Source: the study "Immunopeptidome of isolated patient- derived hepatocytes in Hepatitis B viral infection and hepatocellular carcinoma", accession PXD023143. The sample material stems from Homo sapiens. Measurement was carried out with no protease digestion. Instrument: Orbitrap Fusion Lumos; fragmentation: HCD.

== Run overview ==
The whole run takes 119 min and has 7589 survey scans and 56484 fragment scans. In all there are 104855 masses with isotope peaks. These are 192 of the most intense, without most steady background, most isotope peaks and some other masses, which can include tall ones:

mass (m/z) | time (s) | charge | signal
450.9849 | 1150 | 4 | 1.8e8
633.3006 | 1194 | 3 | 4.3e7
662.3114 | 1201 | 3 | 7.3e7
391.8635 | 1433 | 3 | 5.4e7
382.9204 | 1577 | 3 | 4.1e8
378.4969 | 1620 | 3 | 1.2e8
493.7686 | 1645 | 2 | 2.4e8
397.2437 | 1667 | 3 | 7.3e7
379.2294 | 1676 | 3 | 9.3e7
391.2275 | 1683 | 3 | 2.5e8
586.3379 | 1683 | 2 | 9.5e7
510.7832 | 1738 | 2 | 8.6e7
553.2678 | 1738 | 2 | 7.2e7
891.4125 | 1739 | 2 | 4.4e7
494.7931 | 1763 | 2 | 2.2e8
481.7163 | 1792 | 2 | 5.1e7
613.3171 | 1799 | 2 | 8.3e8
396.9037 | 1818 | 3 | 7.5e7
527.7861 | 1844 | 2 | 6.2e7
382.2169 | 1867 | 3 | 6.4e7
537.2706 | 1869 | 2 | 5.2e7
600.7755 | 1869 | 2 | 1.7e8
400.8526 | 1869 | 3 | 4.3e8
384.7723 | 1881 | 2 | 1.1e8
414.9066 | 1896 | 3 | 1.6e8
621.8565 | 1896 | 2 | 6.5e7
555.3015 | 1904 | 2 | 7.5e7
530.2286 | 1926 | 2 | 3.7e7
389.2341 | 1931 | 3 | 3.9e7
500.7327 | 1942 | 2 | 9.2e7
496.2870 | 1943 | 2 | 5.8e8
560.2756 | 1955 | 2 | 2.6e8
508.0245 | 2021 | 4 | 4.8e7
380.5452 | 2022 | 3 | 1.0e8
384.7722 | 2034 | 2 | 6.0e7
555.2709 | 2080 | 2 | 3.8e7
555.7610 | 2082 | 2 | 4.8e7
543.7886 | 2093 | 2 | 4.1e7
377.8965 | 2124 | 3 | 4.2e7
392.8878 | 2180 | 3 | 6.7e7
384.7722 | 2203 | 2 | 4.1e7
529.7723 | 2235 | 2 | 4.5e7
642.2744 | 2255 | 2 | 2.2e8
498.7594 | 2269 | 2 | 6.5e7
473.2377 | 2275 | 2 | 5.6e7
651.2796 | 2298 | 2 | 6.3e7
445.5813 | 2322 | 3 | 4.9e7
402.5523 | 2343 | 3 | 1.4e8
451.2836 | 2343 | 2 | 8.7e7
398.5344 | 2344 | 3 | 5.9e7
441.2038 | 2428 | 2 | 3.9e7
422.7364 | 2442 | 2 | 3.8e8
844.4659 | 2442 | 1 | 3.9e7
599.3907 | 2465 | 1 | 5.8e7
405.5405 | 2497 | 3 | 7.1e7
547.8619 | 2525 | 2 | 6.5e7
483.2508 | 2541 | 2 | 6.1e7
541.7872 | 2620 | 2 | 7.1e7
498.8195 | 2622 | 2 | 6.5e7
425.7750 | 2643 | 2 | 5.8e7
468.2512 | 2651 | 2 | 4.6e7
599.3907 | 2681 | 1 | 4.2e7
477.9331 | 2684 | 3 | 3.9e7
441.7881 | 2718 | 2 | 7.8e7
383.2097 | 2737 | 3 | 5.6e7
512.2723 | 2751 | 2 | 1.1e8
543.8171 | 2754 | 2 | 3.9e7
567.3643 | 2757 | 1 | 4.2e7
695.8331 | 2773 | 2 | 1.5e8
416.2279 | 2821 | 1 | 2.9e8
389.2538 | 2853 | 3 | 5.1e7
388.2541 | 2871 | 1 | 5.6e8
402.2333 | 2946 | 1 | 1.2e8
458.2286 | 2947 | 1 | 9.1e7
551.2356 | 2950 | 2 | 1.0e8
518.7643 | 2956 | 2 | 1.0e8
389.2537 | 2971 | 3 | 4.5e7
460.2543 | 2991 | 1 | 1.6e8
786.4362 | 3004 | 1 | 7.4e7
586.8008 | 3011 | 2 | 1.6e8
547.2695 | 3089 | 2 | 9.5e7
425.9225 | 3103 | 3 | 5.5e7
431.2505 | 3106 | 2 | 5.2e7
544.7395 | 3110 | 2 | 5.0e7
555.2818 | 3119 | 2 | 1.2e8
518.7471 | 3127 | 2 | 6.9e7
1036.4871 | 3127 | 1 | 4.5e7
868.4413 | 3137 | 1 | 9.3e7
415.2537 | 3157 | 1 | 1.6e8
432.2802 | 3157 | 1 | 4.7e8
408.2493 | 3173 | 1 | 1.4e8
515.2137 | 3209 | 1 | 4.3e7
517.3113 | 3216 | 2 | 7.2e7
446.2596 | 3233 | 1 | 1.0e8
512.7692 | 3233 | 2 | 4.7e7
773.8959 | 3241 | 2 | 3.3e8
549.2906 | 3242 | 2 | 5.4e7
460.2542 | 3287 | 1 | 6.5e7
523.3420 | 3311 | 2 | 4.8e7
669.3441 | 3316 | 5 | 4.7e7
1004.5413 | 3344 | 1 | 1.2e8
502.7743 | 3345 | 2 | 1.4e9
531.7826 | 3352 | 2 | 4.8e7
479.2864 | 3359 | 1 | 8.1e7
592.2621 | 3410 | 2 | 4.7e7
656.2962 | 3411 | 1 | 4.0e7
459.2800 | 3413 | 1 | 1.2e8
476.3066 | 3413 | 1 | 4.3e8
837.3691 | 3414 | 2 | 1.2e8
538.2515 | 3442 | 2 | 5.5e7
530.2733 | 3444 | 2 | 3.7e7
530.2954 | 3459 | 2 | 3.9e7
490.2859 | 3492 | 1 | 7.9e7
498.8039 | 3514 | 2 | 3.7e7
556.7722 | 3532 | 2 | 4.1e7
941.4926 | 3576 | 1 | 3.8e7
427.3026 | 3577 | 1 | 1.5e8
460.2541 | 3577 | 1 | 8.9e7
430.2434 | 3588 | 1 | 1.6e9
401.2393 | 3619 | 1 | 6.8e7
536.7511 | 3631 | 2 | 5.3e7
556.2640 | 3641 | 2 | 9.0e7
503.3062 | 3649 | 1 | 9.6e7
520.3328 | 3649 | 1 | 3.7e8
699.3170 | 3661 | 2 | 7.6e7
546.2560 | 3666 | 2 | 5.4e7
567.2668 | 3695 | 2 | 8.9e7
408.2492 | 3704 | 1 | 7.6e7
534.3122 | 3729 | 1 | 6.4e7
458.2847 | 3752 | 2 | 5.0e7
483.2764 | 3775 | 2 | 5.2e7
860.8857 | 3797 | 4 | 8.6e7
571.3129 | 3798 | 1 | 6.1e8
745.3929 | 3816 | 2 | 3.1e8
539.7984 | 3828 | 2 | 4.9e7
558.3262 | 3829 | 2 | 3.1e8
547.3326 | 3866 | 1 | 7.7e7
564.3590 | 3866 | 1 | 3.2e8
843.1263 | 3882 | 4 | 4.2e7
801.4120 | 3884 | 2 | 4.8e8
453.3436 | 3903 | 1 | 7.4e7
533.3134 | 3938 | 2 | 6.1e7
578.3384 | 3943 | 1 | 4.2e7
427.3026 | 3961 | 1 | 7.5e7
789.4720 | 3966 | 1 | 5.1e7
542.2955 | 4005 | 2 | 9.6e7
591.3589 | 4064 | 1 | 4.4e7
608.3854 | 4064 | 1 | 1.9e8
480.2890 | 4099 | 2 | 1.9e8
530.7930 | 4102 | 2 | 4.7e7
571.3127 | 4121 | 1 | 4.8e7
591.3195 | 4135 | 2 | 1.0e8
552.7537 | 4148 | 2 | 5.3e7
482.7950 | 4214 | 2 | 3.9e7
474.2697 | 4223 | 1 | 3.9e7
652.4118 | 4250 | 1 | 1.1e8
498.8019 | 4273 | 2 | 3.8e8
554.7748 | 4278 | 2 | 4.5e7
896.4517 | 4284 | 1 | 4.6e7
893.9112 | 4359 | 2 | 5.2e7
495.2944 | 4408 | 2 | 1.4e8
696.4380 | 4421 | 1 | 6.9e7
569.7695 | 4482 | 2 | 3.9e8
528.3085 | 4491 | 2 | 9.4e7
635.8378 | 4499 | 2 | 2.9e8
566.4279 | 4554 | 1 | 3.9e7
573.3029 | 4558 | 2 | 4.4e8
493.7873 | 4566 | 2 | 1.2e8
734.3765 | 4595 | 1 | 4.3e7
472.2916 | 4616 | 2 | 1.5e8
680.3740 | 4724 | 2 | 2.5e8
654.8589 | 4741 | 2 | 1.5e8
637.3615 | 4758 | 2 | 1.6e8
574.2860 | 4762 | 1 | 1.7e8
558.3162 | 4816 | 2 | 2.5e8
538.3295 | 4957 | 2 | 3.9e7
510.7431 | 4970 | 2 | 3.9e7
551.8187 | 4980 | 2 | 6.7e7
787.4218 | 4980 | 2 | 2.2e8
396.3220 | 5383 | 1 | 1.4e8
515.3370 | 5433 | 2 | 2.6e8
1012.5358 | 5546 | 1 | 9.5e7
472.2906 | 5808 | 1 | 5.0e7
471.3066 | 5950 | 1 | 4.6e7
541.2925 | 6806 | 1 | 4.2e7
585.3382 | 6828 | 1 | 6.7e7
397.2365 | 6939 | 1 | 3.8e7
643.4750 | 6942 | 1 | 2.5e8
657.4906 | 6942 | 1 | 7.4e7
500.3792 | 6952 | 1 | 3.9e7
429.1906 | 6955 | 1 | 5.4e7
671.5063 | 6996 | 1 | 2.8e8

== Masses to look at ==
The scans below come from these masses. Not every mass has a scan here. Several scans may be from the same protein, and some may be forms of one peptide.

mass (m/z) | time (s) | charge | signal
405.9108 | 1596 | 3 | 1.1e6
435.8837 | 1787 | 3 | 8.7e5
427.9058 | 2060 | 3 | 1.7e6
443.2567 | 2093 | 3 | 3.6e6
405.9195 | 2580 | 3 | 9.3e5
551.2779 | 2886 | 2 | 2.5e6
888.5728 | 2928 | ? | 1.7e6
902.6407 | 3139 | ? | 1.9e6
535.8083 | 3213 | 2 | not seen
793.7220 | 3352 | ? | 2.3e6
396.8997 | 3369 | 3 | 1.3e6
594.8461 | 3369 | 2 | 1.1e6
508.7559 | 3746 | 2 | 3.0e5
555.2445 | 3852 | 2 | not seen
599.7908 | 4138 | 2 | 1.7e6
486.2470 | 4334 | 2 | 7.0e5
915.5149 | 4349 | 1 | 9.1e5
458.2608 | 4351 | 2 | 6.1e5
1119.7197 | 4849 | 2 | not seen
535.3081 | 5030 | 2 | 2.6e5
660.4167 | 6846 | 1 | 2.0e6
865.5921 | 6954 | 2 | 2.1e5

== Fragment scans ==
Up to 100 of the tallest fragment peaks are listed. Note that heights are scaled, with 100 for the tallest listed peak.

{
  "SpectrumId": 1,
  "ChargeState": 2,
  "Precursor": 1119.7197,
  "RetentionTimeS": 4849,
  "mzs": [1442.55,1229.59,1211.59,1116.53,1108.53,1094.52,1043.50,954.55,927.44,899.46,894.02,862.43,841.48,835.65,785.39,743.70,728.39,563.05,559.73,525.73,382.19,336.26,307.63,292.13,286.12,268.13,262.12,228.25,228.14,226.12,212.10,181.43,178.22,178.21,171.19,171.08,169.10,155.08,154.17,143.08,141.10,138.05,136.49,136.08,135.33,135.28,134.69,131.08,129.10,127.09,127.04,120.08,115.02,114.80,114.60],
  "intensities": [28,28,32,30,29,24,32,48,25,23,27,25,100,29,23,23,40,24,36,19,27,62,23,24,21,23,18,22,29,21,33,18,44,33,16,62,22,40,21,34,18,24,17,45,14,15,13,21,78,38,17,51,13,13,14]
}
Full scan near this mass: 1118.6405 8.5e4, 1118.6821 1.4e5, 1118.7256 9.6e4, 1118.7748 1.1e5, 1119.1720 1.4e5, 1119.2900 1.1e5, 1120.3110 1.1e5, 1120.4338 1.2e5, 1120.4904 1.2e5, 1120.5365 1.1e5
Putative IDs: unassigned

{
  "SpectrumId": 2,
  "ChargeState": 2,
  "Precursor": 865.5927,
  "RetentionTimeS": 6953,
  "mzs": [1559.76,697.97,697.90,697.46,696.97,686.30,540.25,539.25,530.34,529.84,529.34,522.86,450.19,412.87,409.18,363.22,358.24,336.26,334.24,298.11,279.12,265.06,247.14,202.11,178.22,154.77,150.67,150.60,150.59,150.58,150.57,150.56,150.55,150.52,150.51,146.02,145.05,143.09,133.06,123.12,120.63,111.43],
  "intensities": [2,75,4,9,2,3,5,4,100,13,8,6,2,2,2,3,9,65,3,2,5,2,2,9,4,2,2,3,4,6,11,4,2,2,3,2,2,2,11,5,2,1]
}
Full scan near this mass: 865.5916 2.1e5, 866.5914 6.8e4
Putative IDs: unidentified

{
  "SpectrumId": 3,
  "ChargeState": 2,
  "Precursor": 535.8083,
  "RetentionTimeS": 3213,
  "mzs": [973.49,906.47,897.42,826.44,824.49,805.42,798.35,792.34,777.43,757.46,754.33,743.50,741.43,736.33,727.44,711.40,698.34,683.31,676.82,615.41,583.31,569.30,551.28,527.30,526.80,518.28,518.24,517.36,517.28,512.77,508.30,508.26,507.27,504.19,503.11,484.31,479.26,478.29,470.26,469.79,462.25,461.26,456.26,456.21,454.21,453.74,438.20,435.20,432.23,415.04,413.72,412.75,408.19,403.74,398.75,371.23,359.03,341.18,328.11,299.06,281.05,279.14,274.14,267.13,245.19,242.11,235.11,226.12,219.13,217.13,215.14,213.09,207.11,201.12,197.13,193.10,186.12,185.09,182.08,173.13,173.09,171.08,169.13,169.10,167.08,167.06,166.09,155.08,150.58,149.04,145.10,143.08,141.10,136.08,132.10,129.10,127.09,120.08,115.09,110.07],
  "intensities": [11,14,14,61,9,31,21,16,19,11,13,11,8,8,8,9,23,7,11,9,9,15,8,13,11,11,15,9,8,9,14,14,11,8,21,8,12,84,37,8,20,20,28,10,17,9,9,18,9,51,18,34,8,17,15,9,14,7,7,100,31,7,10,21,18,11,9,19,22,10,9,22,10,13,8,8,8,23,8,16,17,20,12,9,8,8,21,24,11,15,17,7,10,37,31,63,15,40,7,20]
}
Putative IDs:
* DPDKIEKIL - 99%
Source protein: tRNA-dihydrouridine(20) synthase [NAD(P)+]-like (DUS2, Q9NX74)
Peak labels:
- y8 2+, 478.29
- b7, 826.44
- b8 2+, 470.26
- y1, 132.10
- b6, 698.34
- a2, 185.09
- b2, 213.09
- b8-H2O 2+, 461.26
- y2, 245.19
- b7 2+, 413.72
- b5, 569.30
- precursor-H2O 2+ M+1, 527.30
- precursor-H2O 2+, 526.80
- y6, 743.50
- b4, 456.21
- int PDKIE, 583.31
- b4-H2O, 438.20
- y5, 615.41
- int KIE, 371.23
- int PDKIEK, 711.40
- y4-H2O, 484.31
- b5-H2O, 551.28
- b3, 328.11
- int PDK, 341.18

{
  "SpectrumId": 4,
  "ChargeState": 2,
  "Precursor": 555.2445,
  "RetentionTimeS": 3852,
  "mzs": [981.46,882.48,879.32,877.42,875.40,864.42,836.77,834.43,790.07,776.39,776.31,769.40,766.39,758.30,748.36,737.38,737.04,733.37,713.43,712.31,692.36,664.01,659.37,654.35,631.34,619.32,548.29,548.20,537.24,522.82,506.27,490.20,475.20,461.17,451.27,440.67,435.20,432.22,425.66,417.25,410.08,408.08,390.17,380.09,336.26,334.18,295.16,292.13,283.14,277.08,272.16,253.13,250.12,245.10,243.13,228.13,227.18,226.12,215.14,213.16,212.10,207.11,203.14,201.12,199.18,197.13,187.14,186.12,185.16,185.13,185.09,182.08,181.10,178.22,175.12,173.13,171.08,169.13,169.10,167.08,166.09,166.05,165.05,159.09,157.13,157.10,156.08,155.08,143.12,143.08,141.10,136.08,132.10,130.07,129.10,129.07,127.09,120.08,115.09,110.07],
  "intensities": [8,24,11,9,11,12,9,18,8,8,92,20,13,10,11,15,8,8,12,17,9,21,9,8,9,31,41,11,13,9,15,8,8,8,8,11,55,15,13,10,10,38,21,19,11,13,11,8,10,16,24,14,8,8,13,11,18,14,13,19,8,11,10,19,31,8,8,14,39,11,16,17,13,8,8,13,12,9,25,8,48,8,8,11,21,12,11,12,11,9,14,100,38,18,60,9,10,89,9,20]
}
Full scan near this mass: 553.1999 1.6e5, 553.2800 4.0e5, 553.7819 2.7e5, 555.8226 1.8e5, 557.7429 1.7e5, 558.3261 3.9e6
Putative IDs:
* M[Oxidation]PSESLDPAF - 98%
Source protein: BRISC complex subunit Abraxas 2 (ABRAXAS2, Q15018)
Peak labels:
- b7, 776.31
- immonium F, 120.08
- y1, 166.09
- b7-CH4SO, 712.31
- b2-CH4SO, 181.10
- y3, 334.18
- b5, 548.20
- b7-H2O, 758.30
- b4, 461.17
- b2, 245.10

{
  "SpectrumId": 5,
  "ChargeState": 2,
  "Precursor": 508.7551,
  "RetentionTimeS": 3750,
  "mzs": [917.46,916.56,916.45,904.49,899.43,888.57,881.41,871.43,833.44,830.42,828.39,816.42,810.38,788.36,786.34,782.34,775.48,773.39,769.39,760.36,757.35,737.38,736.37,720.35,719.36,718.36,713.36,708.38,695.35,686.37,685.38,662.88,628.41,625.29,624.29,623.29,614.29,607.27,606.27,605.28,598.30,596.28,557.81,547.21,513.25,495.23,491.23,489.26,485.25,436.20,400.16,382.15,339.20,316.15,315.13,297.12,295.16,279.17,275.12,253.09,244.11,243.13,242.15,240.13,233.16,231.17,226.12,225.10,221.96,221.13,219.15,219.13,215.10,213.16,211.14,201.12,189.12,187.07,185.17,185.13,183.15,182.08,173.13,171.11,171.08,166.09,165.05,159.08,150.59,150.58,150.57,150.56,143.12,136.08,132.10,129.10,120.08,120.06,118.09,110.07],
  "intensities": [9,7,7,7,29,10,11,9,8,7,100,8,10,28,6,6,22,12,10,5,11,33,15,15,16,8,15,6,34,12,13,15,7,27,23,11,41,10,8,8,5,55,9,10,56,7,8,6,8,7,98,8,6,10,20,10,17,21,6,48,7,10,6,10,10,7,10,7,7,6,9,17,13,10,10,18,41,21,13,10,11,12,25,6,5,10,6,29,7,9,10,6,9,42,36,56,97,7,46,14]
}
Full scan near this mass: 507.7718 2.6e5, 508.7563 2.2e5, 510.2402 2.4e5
Putative IDs:
* DHFITVDAV - 99%
Source protein: Cip1-interacting zinc finger protein (CIZ1, Q9ULV3)
Peak labels:
- b7, 828.39
- b3, 400.16
- immonium F, 120.08
- b4, 513.25
- b5-H2O, 596.28
- b2, 253.09
- y1, 118.09
- b5, 614.29
- y2, 189.12
- b6-H2O, 695.35
- int DA-CO, 159.08
- b8, 899.43
- int TV-CO, 173.13
- int DA, 187.07
- int TV, 201.12
- b6, 713.36
- immonium H, 110.07
- int VD, 215.10
- b8-H2O, 881.41
- b7-H2O, 810.38
- int TVD, 316.15
- a8, 871.43
- b3-H2O, 382.15
- a4, 485.25
- a2, 225.10
- b4-H2O, 495.23
- y2-H2O, 171.11

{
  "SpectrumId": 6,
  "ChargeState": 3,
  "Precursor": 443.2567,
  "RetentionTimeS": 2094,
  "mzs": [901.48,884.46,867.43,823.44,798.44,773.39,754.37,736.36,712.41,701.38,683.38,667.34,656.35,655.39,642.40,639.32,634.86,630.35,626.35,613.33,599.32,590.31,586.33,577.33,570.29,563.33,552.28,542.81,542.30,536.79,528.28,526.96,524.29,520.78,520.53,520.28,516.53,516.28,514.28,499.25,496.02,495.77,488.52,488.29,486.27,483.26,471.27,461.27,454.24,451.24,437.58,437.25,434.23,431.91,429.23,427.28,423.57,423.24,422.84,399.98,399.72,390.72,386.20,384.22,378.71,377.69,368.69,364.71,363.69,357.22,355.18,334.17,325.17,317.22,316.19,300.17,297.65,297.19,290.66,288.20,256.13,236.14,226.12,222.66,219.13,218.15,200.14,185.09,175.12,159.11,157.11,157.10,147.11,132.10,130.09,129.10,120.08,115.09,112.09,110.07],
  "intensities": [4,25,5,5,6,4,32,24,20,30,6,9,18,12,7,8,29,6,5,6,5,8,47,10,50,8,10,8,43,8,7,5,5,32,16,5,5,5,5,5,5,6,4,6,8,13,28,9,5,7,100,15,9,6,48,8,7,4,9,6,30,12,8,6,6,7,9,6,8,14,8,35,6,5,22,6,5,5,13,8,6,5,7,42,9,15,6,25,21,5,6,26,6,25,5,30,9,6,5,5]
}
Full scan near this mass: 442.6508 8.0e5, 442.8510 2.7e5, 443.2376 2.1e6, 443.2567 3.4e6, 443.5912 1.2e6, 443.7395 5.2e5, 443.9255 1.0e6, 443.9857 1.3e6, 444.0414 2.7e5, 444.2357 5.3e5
Putative IDs:
* RSINQGLDRLR - 99%
Source protein: Alpha-2-macroglobulin receptor-associated protein (LRPAP1, P30533)
Peak labels:
- precursor-NH3 3+, 437.58
- y10 2+, 586.33
- y4-NH3, 542.30
- y3 2+, 222.66
- b9 2+, 520.78
- b4, 471.27
- b8, 884.46
- y1, 175.12
- y6-NH3, 712.41
- b6, 656.35
- precursor-H2O 3+, 437.25
- b3, 357.22
- y5-NH3, 655.39
- b10 2+, 577.33
- y2, 288.20
- y9 2+, 542.81
- b6-NH3, 639.32
- y3-NH3, 427.28
- y8 2+, 486.27
- y1-H2O, 157.11
- b5 2+, 300.17
- b4-NH3, 454.24
- b5, 599.32
- b8-NH3, 867.43
- immonium R-NH3, 112.09
- b4 2+, 236.14
Probably mixed in: SPAKGEPSL, 2+, precursor 443.24. Ions: y1 132.10, b2 185.09, y2 219.13, b3 256.13, y3 316.19, b4 384.22, b6 570.29, y6 630.35, b7 667.34, y7 701.38, b8 754.37, y8 798.44

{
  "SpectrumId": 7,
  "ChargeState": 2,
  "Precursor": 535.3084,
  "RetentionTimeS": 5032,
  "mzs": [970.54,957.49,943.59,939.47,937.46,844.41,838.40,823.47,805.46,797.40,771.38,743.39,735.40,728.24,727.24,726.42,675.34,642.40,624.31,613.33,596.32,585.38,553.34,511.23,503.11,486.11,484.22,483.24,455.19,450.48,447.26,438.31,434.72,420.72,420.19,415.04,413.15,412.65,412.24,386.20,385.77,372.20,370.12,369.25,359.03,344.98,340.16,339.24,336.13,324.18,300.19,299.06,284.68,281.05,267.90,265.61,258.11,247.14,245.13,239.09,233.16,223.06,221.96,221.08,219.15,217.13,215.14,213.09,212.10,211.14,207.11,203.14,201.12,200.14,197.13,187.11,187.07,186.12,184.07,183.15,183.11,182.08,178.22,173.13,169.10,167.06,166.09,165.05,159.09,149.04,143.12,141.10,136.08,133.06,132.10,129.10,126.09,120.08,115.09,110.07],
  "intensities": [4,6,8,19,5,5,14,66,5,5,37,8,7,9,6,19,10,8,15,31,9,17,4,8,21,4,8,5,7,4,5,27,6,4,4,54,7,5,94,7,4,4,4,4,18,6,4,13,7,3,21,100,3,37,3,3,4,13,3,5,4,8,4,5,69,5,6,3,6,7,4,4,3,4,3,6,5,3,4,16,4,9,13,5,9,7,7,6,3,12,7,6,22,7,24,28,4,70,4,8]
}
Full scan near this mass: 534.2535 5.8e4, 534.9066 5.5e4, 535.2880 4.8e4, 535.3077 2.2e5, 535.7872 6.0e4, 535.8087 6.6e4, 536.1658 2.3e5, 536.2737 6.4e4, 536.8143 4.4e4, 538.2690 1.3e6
Putative IDs:
* VFPLKVFGY - 95%
Source protein: Transmembrane protein 35B (TMEM35B, Q8NCS4)
Peak labels:
- y7 2+, 412.24
- immonium F, 120.08
- a2, 219.15
- y7, 823.47
- y5, 613.33
- int PLKV, 438.31
- immonium Y, 136.08
- y6, 726.42
- b5, 585.38
- b2, 247.14
- int PLK, 339.24
- y1, 182.08
- int PLKVFG, 642.40
- y8, 970.54

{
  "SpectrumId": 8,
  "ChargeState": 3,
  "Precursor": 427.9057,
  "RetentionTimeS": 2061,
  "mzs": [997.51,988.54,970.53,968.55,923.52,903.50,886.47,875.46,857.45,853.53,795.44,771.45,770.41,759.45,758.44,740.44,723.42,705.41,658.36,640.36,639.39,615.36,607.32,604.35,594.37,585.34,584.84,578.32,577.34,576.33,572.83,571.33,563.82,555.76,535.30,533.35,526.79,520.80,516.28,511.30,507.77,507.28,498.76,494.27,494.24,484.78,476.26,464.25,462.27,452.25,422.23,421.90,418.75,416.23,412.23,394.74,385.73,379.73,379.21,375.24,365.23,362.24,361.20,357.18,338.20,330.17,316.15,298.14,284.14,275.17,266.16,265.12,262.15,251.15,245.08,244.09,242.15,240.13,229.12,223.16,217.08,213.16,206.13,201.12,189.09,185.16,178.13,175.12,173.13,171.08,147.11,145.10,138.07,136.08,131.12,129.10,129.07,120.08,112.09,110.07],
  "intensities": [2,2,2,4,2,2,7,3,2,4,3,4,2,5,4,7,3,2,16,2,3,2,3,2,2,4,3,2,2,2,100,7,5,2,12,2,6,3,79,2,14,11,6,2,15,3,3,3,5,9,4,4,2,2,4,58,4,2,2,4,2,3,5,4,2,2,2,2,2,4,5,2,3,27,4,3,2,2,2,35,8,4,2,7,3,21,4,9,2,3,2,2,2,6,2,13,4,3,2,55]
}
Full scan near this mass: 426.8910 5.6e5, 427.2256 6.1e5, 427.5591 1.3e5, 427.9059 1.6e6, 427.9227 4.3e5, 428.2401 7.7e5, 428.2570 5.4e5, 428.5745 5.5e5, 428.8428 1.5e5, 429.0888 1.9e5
Putative IDs:
* HLQDLSGRISR - 99%
Source protein: Alpha-2-macroglobulin receptor-associated protein (LRPAP1, P30533)
Peak labels:
- y10 2+, 572.83
- y9 2+, 516.28
- y7 2+, 394.74
- immonium H, 110.07
- a2, 223.16
- b2, 251.15
- y6-NH3, 658.36
- b4, 494.24
- y9-NH3 2+, 507.77
- y9-H2O 2+, 507.28
- y1, 175.12
- y8 2+, 452.25
- y5-NH3, 571.33
- y8-NH3, 886.47
- int LS, 201.12
- b3-H2O, 361.20
- y10-H2O 2+, 563.82
- y3, 375.24
- int LQD, 357.18
- y7-H2O 2+, 385.73
- precursor-NH3 3+, 422.23
- precursor-H2O 3+, 421.90
- y7-NH3, 771.45
- b5, 607.32
- y2, 262.15
- int QD, 244.09
- int LQ, 242.15
- int DL, 229.12
- y8, 903.50
- int DLS-H2O, 298.14
- int LS-CO, 173.13
- y6 2+, 338.20
- b3, 379.21
- immonium R-NH3, 112.09
- int DLS, 316.15

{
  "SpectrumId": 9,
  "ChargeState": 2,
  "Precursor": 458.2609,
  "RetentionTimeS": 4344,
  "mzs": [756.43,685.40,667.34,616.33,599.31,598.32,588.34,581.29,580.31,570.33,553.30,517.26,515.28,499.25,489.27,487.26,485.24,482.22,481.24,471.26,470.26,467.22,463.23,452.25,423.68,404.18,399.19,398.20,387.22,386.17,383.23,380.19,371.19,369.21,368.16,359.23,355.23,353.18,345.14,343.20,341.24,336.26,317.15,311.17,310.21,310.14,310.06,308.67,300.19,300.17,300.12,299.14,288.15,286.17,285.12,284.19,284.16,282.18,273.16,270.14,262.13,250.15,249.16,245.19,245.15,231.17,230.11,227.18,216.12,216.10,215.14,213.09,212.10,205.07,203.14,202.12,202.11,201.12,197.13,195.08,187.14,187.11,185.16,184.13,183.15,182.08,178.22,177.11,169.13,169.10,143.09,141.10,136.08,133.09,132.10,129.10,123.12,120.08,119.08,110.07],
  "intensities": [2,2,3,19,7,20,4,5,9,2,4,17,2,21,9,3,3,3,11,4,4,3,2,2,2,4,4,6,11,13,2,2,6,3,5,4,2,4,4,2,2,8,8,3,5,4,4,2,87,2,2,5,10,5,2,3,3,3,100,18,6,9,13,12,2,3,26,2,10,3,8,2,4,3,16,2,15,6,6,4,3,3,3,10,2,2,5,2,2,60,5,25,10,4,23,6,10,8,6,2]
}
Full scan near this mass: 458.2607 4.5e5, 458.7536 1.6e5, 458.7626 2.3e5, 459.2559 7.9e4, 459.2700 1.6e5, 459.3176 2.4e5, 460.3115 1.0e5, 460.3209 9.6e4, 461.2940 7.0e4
Putative IDs:
* TQSSLVPAL - 99%
Source protein: Protein CutA (CUTA, O60888)
Peak labels:
- y3, 300.19
- b2, 230.11
- y1, 132.10
- b5-H2O, 499.25
- b6-H2O, 598.32
- b6, 616.33
- int SSL-H2O, 270.14
- b5, 517.26
- y2, 203.14
- b4-H2O, 386.17
- int SSLV, 387.22
- int SSL, 288.15
- a5, 489.27
- b3, 317.15
- int LVP, 310.21
- b3-H2O, 299.14
- b4, 404.18
- b2-H2O, 212.10
- a6, 588.34
- y3-H2O, 282.18
- a2, 202.12
- b3-NH3, 300.12
- b2-NH3, 213.09

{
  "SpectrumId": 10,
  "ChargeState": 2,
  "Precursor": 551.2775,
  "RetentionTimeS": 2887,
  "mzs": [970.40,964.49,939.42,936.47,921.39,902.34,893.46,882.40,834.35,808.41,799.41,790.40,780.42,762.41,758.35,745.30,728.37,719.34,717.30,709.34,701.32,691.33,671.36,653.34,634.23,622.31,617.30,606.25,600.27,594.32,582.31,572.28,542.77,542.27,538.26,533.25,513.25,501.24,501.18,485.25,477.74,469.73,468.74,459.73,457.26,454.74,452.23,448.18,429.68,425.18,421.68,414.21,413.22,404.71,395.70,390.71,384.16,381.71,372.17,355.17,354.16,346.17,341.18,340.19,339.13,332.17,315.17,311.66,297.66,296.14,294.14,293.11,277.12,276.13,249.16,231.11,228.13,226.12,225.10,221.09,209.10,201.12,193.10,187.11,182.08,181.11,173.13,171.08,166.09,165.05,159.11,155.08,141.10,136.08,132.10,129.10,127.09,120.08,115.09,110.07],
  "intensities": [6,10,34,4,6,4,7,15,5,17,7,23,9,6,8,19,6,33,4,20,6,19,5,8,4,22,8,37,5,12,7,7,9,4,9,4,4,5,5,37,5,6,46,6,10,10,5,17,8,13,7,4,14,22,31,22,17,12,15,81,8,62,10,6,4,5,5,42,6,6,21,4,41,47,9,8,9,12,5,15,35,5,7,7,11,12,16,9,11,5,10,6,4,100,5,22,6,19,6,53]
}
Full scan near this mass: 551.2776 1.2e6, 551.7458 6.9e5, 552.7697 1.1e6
Putative IDs:
* HAYIHSVQF - 99%
Source protein: Ubiquitin carboxyl-terminal hydrolase 39 (USP39, Q53GS9)
Peak labels:
- immonium Y, 136.08
- b6 2+, 355.17
- b6-H2O 2+, 346.17
- immonium H, 110.07
- y2-H2O, 276.13
- b8 2+, 468.74
- b5 2+, 311.66
- y2-NH3, 277.12
- b4, 485.25
- b2, 209.10
- b7-H2O 2+, 395.70
- b7-H2O, 790.40
- b7 2+, 404.71
- b5, 622.31
- y2, 294.14
- b6, 709.34
- b6-H2O, 691.33
- immonium F, 120.08
- b7, 808.41
- b3, 372.17
- a5, 594.32
- a2, 181.11
- y1, 166.09
- y8, 964.49
- int SV-CO, 159.11
- a4, 457.26
- a7, 780.42
- precursor-NH3 2+, 542.77
- int VQ, 228.13
- y5, 617.30
- b3-H2O, 354.16
- int SV, 187.11
- y7, 893.46
- b8-H2O 2+, 459.73
- int SVQ, 315.17
- int HSVQ, 452.23
- int YIHS, 501.24
- int HS, 225.10
- int YIH, 414.21
- precursor-H2O 2+, 542.27
- b8, 936.47
Probably mixed in: YGYIGTHEY, 2+, precursor 551.75. Ions: y1 182.08, b2 221.09, b3 384.16, y3 448.18, y5 606.25, y6 719.34, y7 882.40, y8 939.42

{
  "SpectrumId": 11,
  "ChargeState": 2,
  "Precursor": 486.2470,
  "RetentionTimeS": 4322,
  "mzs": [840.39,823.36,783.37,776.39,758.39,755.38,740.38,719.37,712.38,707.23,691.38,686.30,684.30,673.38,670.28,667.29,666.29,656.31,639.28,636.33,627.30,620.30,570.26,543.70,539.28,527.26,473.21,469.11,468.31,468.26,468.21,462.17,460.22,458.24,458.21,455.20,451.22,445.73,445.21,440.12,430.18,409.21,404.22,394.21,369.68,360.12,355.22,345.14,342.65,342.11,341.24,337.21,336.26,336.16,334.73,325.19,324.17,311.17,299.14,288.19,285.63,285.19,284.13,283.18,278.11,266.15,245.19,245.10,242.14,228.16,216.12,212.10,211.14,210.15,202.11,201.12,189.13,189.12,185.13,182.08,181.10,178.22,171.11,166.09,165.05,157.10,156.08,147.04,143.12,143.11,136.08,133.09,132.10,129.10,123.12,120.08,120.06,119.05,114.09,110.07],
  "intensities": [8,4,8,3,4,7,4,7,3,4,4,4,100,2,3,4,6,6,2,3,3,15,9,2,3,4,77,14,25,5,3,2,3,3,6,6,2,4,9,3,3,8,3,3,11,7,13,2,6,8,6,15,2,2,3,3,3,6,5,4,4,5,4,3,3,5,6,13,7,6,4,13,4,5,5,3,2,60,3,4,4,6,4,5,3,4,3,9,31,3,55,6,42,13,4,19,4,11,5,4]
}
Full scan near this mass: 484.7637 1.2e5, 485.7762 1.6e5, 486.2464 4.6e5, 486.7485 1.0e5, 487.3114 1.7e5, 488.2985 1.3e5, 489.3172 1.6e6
Putative IDs:
* M[Oxidation]PDLPNVGL - 99%
Source protein: Elongator complex protein 3 (ELP3, Q9H9T3)
Peak labels:
- b6, 684.30
- b4, 473.21
- y2, 189.12
- y1, 132.10
- b6-CH4SO, 620.30
- int VG-CO, 129.10
- b2, 245.10
- int PN, 212.10
- b5, 570.26
- a4, 445.21
- b7, 783.37
- b8, 840.39
- b4-CH4SO, 409.21
- b3-H2O, 342.11
- b7-CH4SO, 719.37
- b3, 360.12
- a7, 755.38
- a6, 656.31
- int PNV, 311.17
- b6-H2O, 666.29
- b4-H2O, 455.20
- y1-H2O, 114.09
- b8-NH3, 823.36
- y3, 288.19
- y2-H2O, 171.11
- int VG, 157.10
- int LP, 211.14
- b2-CH4SO, 181.10
- b8-CH4SO, 776.39
- int PDLPNV, 636.33
- int LPN, 325.19

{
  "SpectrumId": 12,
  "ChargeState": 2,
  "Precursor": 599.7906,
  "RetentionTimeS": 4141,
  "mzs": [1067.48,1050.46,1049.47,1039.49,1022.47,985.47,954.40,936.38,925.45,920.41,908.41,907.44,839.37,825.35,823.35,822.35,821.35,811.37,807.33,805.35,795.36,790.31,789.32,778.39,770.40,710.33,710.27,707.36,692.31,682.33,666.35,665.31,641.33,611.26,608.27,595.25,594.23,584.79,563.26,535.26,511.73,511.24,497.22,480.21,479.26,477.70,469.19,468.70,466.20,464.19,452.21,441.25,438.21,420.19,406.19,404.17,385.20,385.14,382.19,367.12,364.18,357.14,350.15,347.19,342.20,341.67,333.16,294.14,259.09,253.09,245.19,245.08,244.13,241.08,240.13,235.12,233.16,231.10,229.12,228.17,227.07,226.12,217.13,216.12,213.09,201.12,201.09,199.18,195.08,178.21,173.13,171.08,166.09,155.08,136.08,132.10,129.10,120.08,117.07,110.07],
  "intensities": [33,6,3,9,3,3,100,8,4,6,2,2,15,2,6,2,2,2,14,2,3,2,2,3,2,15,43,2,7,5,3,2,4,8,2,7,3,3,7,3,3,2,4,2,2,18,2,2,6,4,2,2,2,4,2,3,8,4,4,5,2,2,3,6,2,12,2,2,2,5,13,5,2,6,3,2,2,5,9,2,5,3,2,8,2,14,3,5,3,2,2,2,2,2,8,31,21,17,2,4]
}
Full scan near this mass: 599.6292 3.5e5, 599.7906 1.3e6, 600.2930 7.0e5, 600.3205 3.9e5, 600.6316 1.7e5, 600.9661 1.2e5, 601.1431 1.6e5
Putative IDs:
* FPHDNVEDLI - 99%
Source protein: Ankyrin repeat and SOCS box protein 8 (ASB8, Q9H765)
Peak labels:
- b8, 954.40
- b9, 1067.48
- y1, 132.10
- b8 2+, 477.70
- immonium F, 120.08
- b7, 839.37
- b6, 710.33
- int VE-CO, 201.12
- y2, 245.19
- a9, 1039.49
- int VE, 229.12
- b8-H2O, 936.38
- b5, 611.26
- int PHDNV, 563.26
- b6-H2O, 692.31
- int HDNV, 466.20
- b9-NH3, 1050.46
- int ED, 245.08
- int HD, 253.09
- a6, 682.33
- int ED-H2O, 227.07
- b3, 382.19
- b4, 497.22
- b7 2+, 420.19
- immonium H, 110.07
- int PHDN, 464.19
- b9-H2O, 1049.47
- int PHD, 350.15
- b5-NH3, 594.23
- b8-NH3 2+, 469.19
- a7, 811.37
- b3-H2O, 364.18
- int PH, 235.12
- b7-H2O, 821.35
- b8-H2O 2+, 468.70
- a2, 217.13
- y3-H2O, 342.20

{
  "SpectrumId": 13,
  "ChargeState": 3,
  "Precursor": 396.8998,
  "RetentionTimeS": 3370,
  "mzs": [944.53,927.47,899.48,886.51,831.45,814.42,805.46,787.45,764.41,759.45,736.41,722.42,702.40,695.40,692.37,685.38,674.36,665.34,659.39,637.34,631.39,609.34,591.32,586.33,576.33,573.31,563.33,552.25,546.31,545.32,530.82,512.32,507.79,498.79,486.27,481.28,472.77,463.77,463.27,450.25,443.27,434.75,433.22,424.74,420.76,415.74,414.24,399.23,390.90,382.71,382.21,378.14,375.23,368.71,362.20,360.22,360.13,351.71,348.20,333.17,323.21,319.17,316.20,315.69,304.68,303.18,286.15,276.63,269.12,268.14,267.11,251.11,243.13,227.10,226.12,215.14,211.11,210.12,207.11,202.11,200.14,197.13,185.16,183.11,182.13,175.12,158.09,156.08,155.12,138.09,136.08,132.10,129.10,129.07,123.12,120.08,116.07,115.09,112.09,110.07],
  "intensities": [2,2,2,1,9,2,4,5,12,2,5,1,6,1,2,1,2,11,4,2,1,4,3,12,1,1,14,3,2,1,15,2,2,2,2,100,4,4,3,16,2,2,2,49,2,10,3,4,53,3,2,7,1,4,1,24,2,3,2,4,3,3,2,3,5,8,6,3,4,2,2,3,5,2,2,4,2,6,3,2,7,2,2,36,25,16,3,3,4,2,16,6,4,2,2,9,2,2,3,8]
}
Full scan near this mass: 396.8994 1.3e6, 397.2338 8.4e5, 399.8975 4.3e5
Putative IDs:
* QVLERLFQR - 99%
Source protein: BTB/POZ domain-containing protein KCTD15 (KCTD15, Q96SI1)
Peak labels:
- y7 2+, 481.28
- precursor-H2O 3+, 390.90
- y6 2+, 424.74
- y5 2+, 360.22
- y3, 450.25
- y1, 175.12
- y8 2+, 530.82
- y4, 563.33
- y6-H2O 2+, 415.74
- immonium F, 120.08
- y6-NH3, 831.45
- y2, 303.18
- a2, 200.14
- b2-H2O, 210.12
- y2-NH3, 286.15
- y5-NH3, 702.40
- int LE, 243.13
- b5-H2O 2+, 304.68
- b5-NH3, 609.34
- int LE-CO, 215.14
- y7-NH3 2+, 472.77
- int LER, 399.23
- immonium R-NH3, 112.09
- b3-H2O, 323.21
- y5-NH3 2+, 351.71
- y1-NH3, 158.09
- y4-NH3, 546.31
- b8 2+, 507.79
- b8-H2O 2+, 498.79
- y3-NH3, 433.22
- b7-H2O 2+, 434.75
- y7-NH3, 944.53
- b2-NH3, 211.11
- int LERL, 512.32
- b6-NH3, 722.42
- b7, 886.51
- y4-H2O, 545.32

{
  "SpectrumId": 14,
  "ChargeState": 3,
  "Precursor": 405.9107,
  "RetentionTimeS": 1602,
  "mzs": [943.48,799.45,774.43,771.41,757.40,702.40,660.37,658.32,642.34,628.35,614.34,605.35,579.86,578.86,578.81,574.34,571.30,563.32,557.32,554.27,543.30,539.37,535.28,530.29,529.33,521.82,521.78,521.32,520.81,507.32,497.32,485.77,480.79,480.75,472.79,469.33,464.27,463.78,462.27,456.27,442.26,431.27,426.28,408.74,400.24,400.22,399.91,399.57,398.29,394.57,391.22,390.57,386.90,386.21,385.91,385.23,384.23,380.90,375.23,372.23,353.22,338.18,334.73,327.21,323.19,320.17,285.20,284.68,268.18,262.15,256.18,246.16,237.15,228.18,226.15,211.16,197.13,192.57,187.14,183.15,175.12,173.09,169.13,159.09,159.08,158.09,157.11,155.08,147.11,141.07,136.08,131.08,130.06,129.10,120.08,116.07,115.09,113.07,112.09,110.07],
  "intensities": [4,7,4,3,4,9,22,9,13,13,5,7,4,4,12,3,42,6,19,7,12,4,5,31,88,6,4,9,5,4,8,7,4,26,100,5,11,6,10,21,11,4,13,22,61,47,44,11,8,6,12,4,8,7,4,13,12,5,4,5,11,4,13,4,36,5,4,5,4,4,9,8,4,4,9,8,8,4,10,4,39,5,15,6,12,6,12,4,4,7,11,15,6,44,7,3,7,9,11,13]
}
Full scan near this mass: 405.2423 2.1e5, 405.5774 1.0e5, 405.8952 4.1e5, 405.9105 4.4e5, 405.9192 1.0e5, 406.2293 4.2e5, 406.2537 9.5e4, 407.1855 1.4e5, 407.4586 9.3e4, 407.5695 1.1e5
Putative IDs:
* GTLKRPTSLSR - 99%
Source protein: Rho GTPase-activating protein 45 (ARHGAP45, Q92619)
Peak labels:
- y8 2+, 472.79
- y9 2+, 529.33
- precursor-H2O 3+ M+1, 400.24
- precursor-H2O 3+, 399.91
- y1, 175.12
- y6, 660.37
- y7 2+, 408.74
- a2, 131.08
- y1-H2O, 157.11
- b2, 159.08
- y9 3+, 353.22
- y8-NH3 2+, 464.27
- immonium R-NH3, 112.09
- y4, 462.27
- y10 3+, 386.90
- int LKR, 398.29
- y7-NH3, 799.45
- b2-H2O, 141.07
- y5, 563.32
- y1-NH3, 158.09
- y8-H2O 2+, 463.78
- y9-NH3 2+, 520.81
- y2, 262.15
- y10 2+, 579.86

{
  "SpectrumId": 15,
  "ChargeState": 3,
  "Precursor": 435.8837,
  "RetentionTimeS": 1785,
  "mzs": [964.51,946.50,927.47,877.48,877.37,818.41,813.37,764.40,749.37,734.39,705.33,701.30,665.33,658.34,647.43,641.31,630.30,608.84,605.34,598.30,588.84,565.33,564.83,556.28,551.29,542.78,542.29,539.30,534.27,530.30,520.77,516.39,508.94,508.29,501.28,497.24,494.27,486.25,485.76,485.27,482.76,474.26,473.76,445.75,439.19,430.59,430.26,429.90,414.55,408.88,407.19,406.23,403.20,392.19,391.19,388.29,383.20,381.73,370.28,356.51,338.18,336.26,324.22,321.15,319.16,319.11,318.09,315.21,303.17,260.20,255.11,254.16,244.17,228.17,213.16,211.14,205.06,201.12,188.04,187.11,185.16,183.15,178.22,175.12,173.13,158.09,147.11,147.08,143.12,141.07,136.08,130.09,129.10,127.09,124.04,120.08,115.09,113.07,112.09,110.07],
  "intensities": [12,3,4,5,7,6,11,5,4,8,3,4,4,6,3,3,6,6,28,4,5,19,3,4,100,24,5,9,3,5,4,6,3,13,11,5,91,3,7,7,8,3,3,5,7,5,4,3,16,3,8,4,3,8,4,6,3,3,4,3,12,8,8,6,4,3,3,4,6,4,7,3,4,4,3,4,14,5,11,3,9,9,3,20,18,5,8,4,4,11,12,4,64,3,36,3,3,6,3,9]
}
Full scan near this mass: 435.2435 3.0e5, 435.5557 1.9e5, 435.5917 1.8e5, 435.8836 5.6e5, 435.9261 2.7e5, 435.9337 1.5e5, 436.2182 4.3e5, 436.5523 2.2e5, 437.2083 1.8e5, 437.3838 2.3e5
Putative IDs:
* GM[Oxidation]NPREPAVYR - 99%
Source protein: Non-receptor tyrosine-protein kinase TYK2 (TYK2, P29597)
Peak labels:
- y9 2+, 551.29
- y8 2+, 494.27
- y5, 605.34
- y9-NH3 2+, 542.78
- y1, 175.12
- precursor-CH4SO 3+, 414.55
- b2, 205.06
- y4, 508.29
- immonium Y, 136.08
- y2, 338.18
- b2-CH4SO, 141.07
- y6, 734.39
- y8-H2O 2+, 485.27
- y8-NH3 2+, 485.76
- b3-CH4SO, 255.11
- y5 2+, 303.17
- y2-NH3, 321.15
- y7 2+, 445.75
- int NPRE, 497.24
- y9-H2O 2+, 542.29
- y1-NH3, 158.09
- b6, 701.30
- int PR, 254.16
- immonium R-NH3, 112.09
- b3, 319.11
- int PRE, 383.20

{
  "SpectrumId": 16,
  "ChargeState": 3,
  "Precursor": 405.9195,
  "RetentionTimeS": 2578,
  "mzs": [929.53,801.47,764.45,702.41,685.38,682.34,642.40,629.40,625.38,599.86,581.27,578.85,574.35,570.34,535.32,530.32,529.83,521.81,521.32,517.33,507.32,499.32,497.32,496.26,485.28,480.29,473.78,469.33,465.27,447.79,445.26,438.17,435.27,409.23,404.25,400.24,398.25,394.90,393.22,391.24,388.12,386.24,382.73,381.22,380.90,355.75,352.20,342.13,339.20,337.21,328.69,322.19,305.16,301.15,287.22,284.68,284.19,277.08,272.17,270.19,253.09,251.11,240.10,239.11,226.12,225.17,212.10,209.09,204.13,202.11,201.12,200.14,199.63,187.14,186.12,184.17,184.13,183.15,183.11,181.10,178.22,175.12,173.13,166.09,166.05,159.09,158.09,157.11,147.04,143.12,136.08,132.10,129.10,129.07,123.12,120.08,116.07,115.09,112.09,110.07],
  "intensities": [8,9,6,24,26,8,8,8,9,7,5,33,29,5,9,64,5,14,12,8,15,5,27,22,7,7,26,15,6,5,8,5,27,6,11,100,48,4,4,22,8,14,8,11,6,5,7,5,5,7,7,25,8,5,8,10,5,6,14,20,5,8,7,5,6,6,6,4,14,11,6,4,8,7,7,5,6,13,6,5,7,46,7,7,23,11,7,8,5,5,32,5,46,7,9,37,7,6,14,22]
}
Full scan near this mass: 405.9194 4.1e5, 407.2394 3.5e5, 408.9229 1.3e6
Putative IDs:
* RLQVQRIFR - 99%
Source protein: Protein NYNRIN (NYNRIN, Q9P2P1)
Peak labels:
- precursor-NH3 3+, 400.24
- y8 2+, 530.32
- b3, 398.25
- y1, 175.12
- immonium F, 120.08
- y4-NH3, 574.35
- y3, 435.27
- b4, 497.32
- y7 2+, 473.78
- y2, 322.19
- y5-NH3, 702.41
- b6 2+, 391.24
- b2, 270.19
- a4, 469.33
- immonium R-NH3, 112.09
- y8-NH3 2+, 521.81
- b8 2+, 521.32
- b3-NH3, 381.22
- b5, 625.38
- y6-NH3, 801.47
- y2-NH3, 305.16
- b3 2+, 199.63
- b6-NH3 2+, 382.73
- y7-NH3, 929.53
- y1-H2O, 157.11
- b4-NH3, 480.29
- y1-NH3, 158.09
- y7-NH3 2+, 465.27
- b6-NH3, 764.45
- b7 2+, 447.79

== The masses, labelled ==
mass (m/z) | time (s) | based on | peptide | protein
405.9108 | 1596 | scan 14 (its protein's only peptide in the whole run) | GTLKRPTSLSR | ARHGAP45 (rests on one peptide)
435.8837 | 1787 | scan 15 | GM[Oxidation]NPREPAVYR | TYK2
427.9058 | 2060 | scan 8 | HLQDLSGRISR | LRPAP1
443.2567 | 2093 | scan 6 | RSINQGLDRLR | LRPAP1
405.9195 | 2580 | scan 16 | RLQVQRIFR | NYNRIN
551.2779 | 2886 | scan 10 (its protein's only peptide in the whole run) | HAYIHSVQF | USP39 (rests on one peptide)
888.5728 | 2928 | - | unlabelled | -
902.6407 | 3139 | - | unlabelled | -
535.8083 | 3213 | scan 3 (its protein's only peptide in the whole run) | DPDKIEKIL | DUS2 (rests on one peptide)
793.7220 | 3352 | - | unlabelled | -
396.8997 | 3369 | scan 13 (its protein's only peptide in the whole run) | QVLERLFQR | KCTD15 (rests on one peptide)
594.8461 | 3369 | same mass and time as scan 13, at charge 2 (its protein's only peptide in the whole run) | QVLERLFQR | KCTD15 (rests on one peptide)
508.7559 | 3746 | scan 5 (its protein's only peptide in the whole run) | DHFITVDAV | CIZ1 (rests on one peptide)
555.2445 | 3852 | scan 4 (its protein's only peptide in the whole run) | M[Oxidation]PSESLDPAF | ABRAXAS2 (rests on one peptide)
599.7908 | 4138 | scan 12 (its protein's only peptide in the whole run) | FPHDNVEDLI | ASB8 (rests on one peptide)
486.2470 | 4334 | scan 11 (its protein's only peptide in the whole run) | M[Oxidation]PDLPNVGL | ELP3 (rests on one peptide)
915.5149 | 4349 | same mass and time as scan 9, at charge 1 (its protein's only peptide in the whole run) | TQSSLVPAL | CUTA (rests on one peptide)
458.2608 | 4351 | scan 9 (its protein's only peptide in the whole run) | TQSSLVPAL | CUTA (rests on one peptide)
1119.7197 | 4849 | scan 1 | unlabelled | -
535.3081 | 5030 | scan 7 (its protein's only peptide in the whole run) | VFPLKVFGY | TMEM35B (rests on one peptide)
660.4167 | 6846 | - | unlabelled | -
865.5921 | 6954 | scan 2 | unlabelled | -

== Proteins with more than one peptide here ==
- Scans 6 and 8: 2 peptides of Alpha-2-macroglobulin receptor-associated protein (LRPAP1, P30533). These scans cover residues 229-239 and 341-351 of its 357 residues.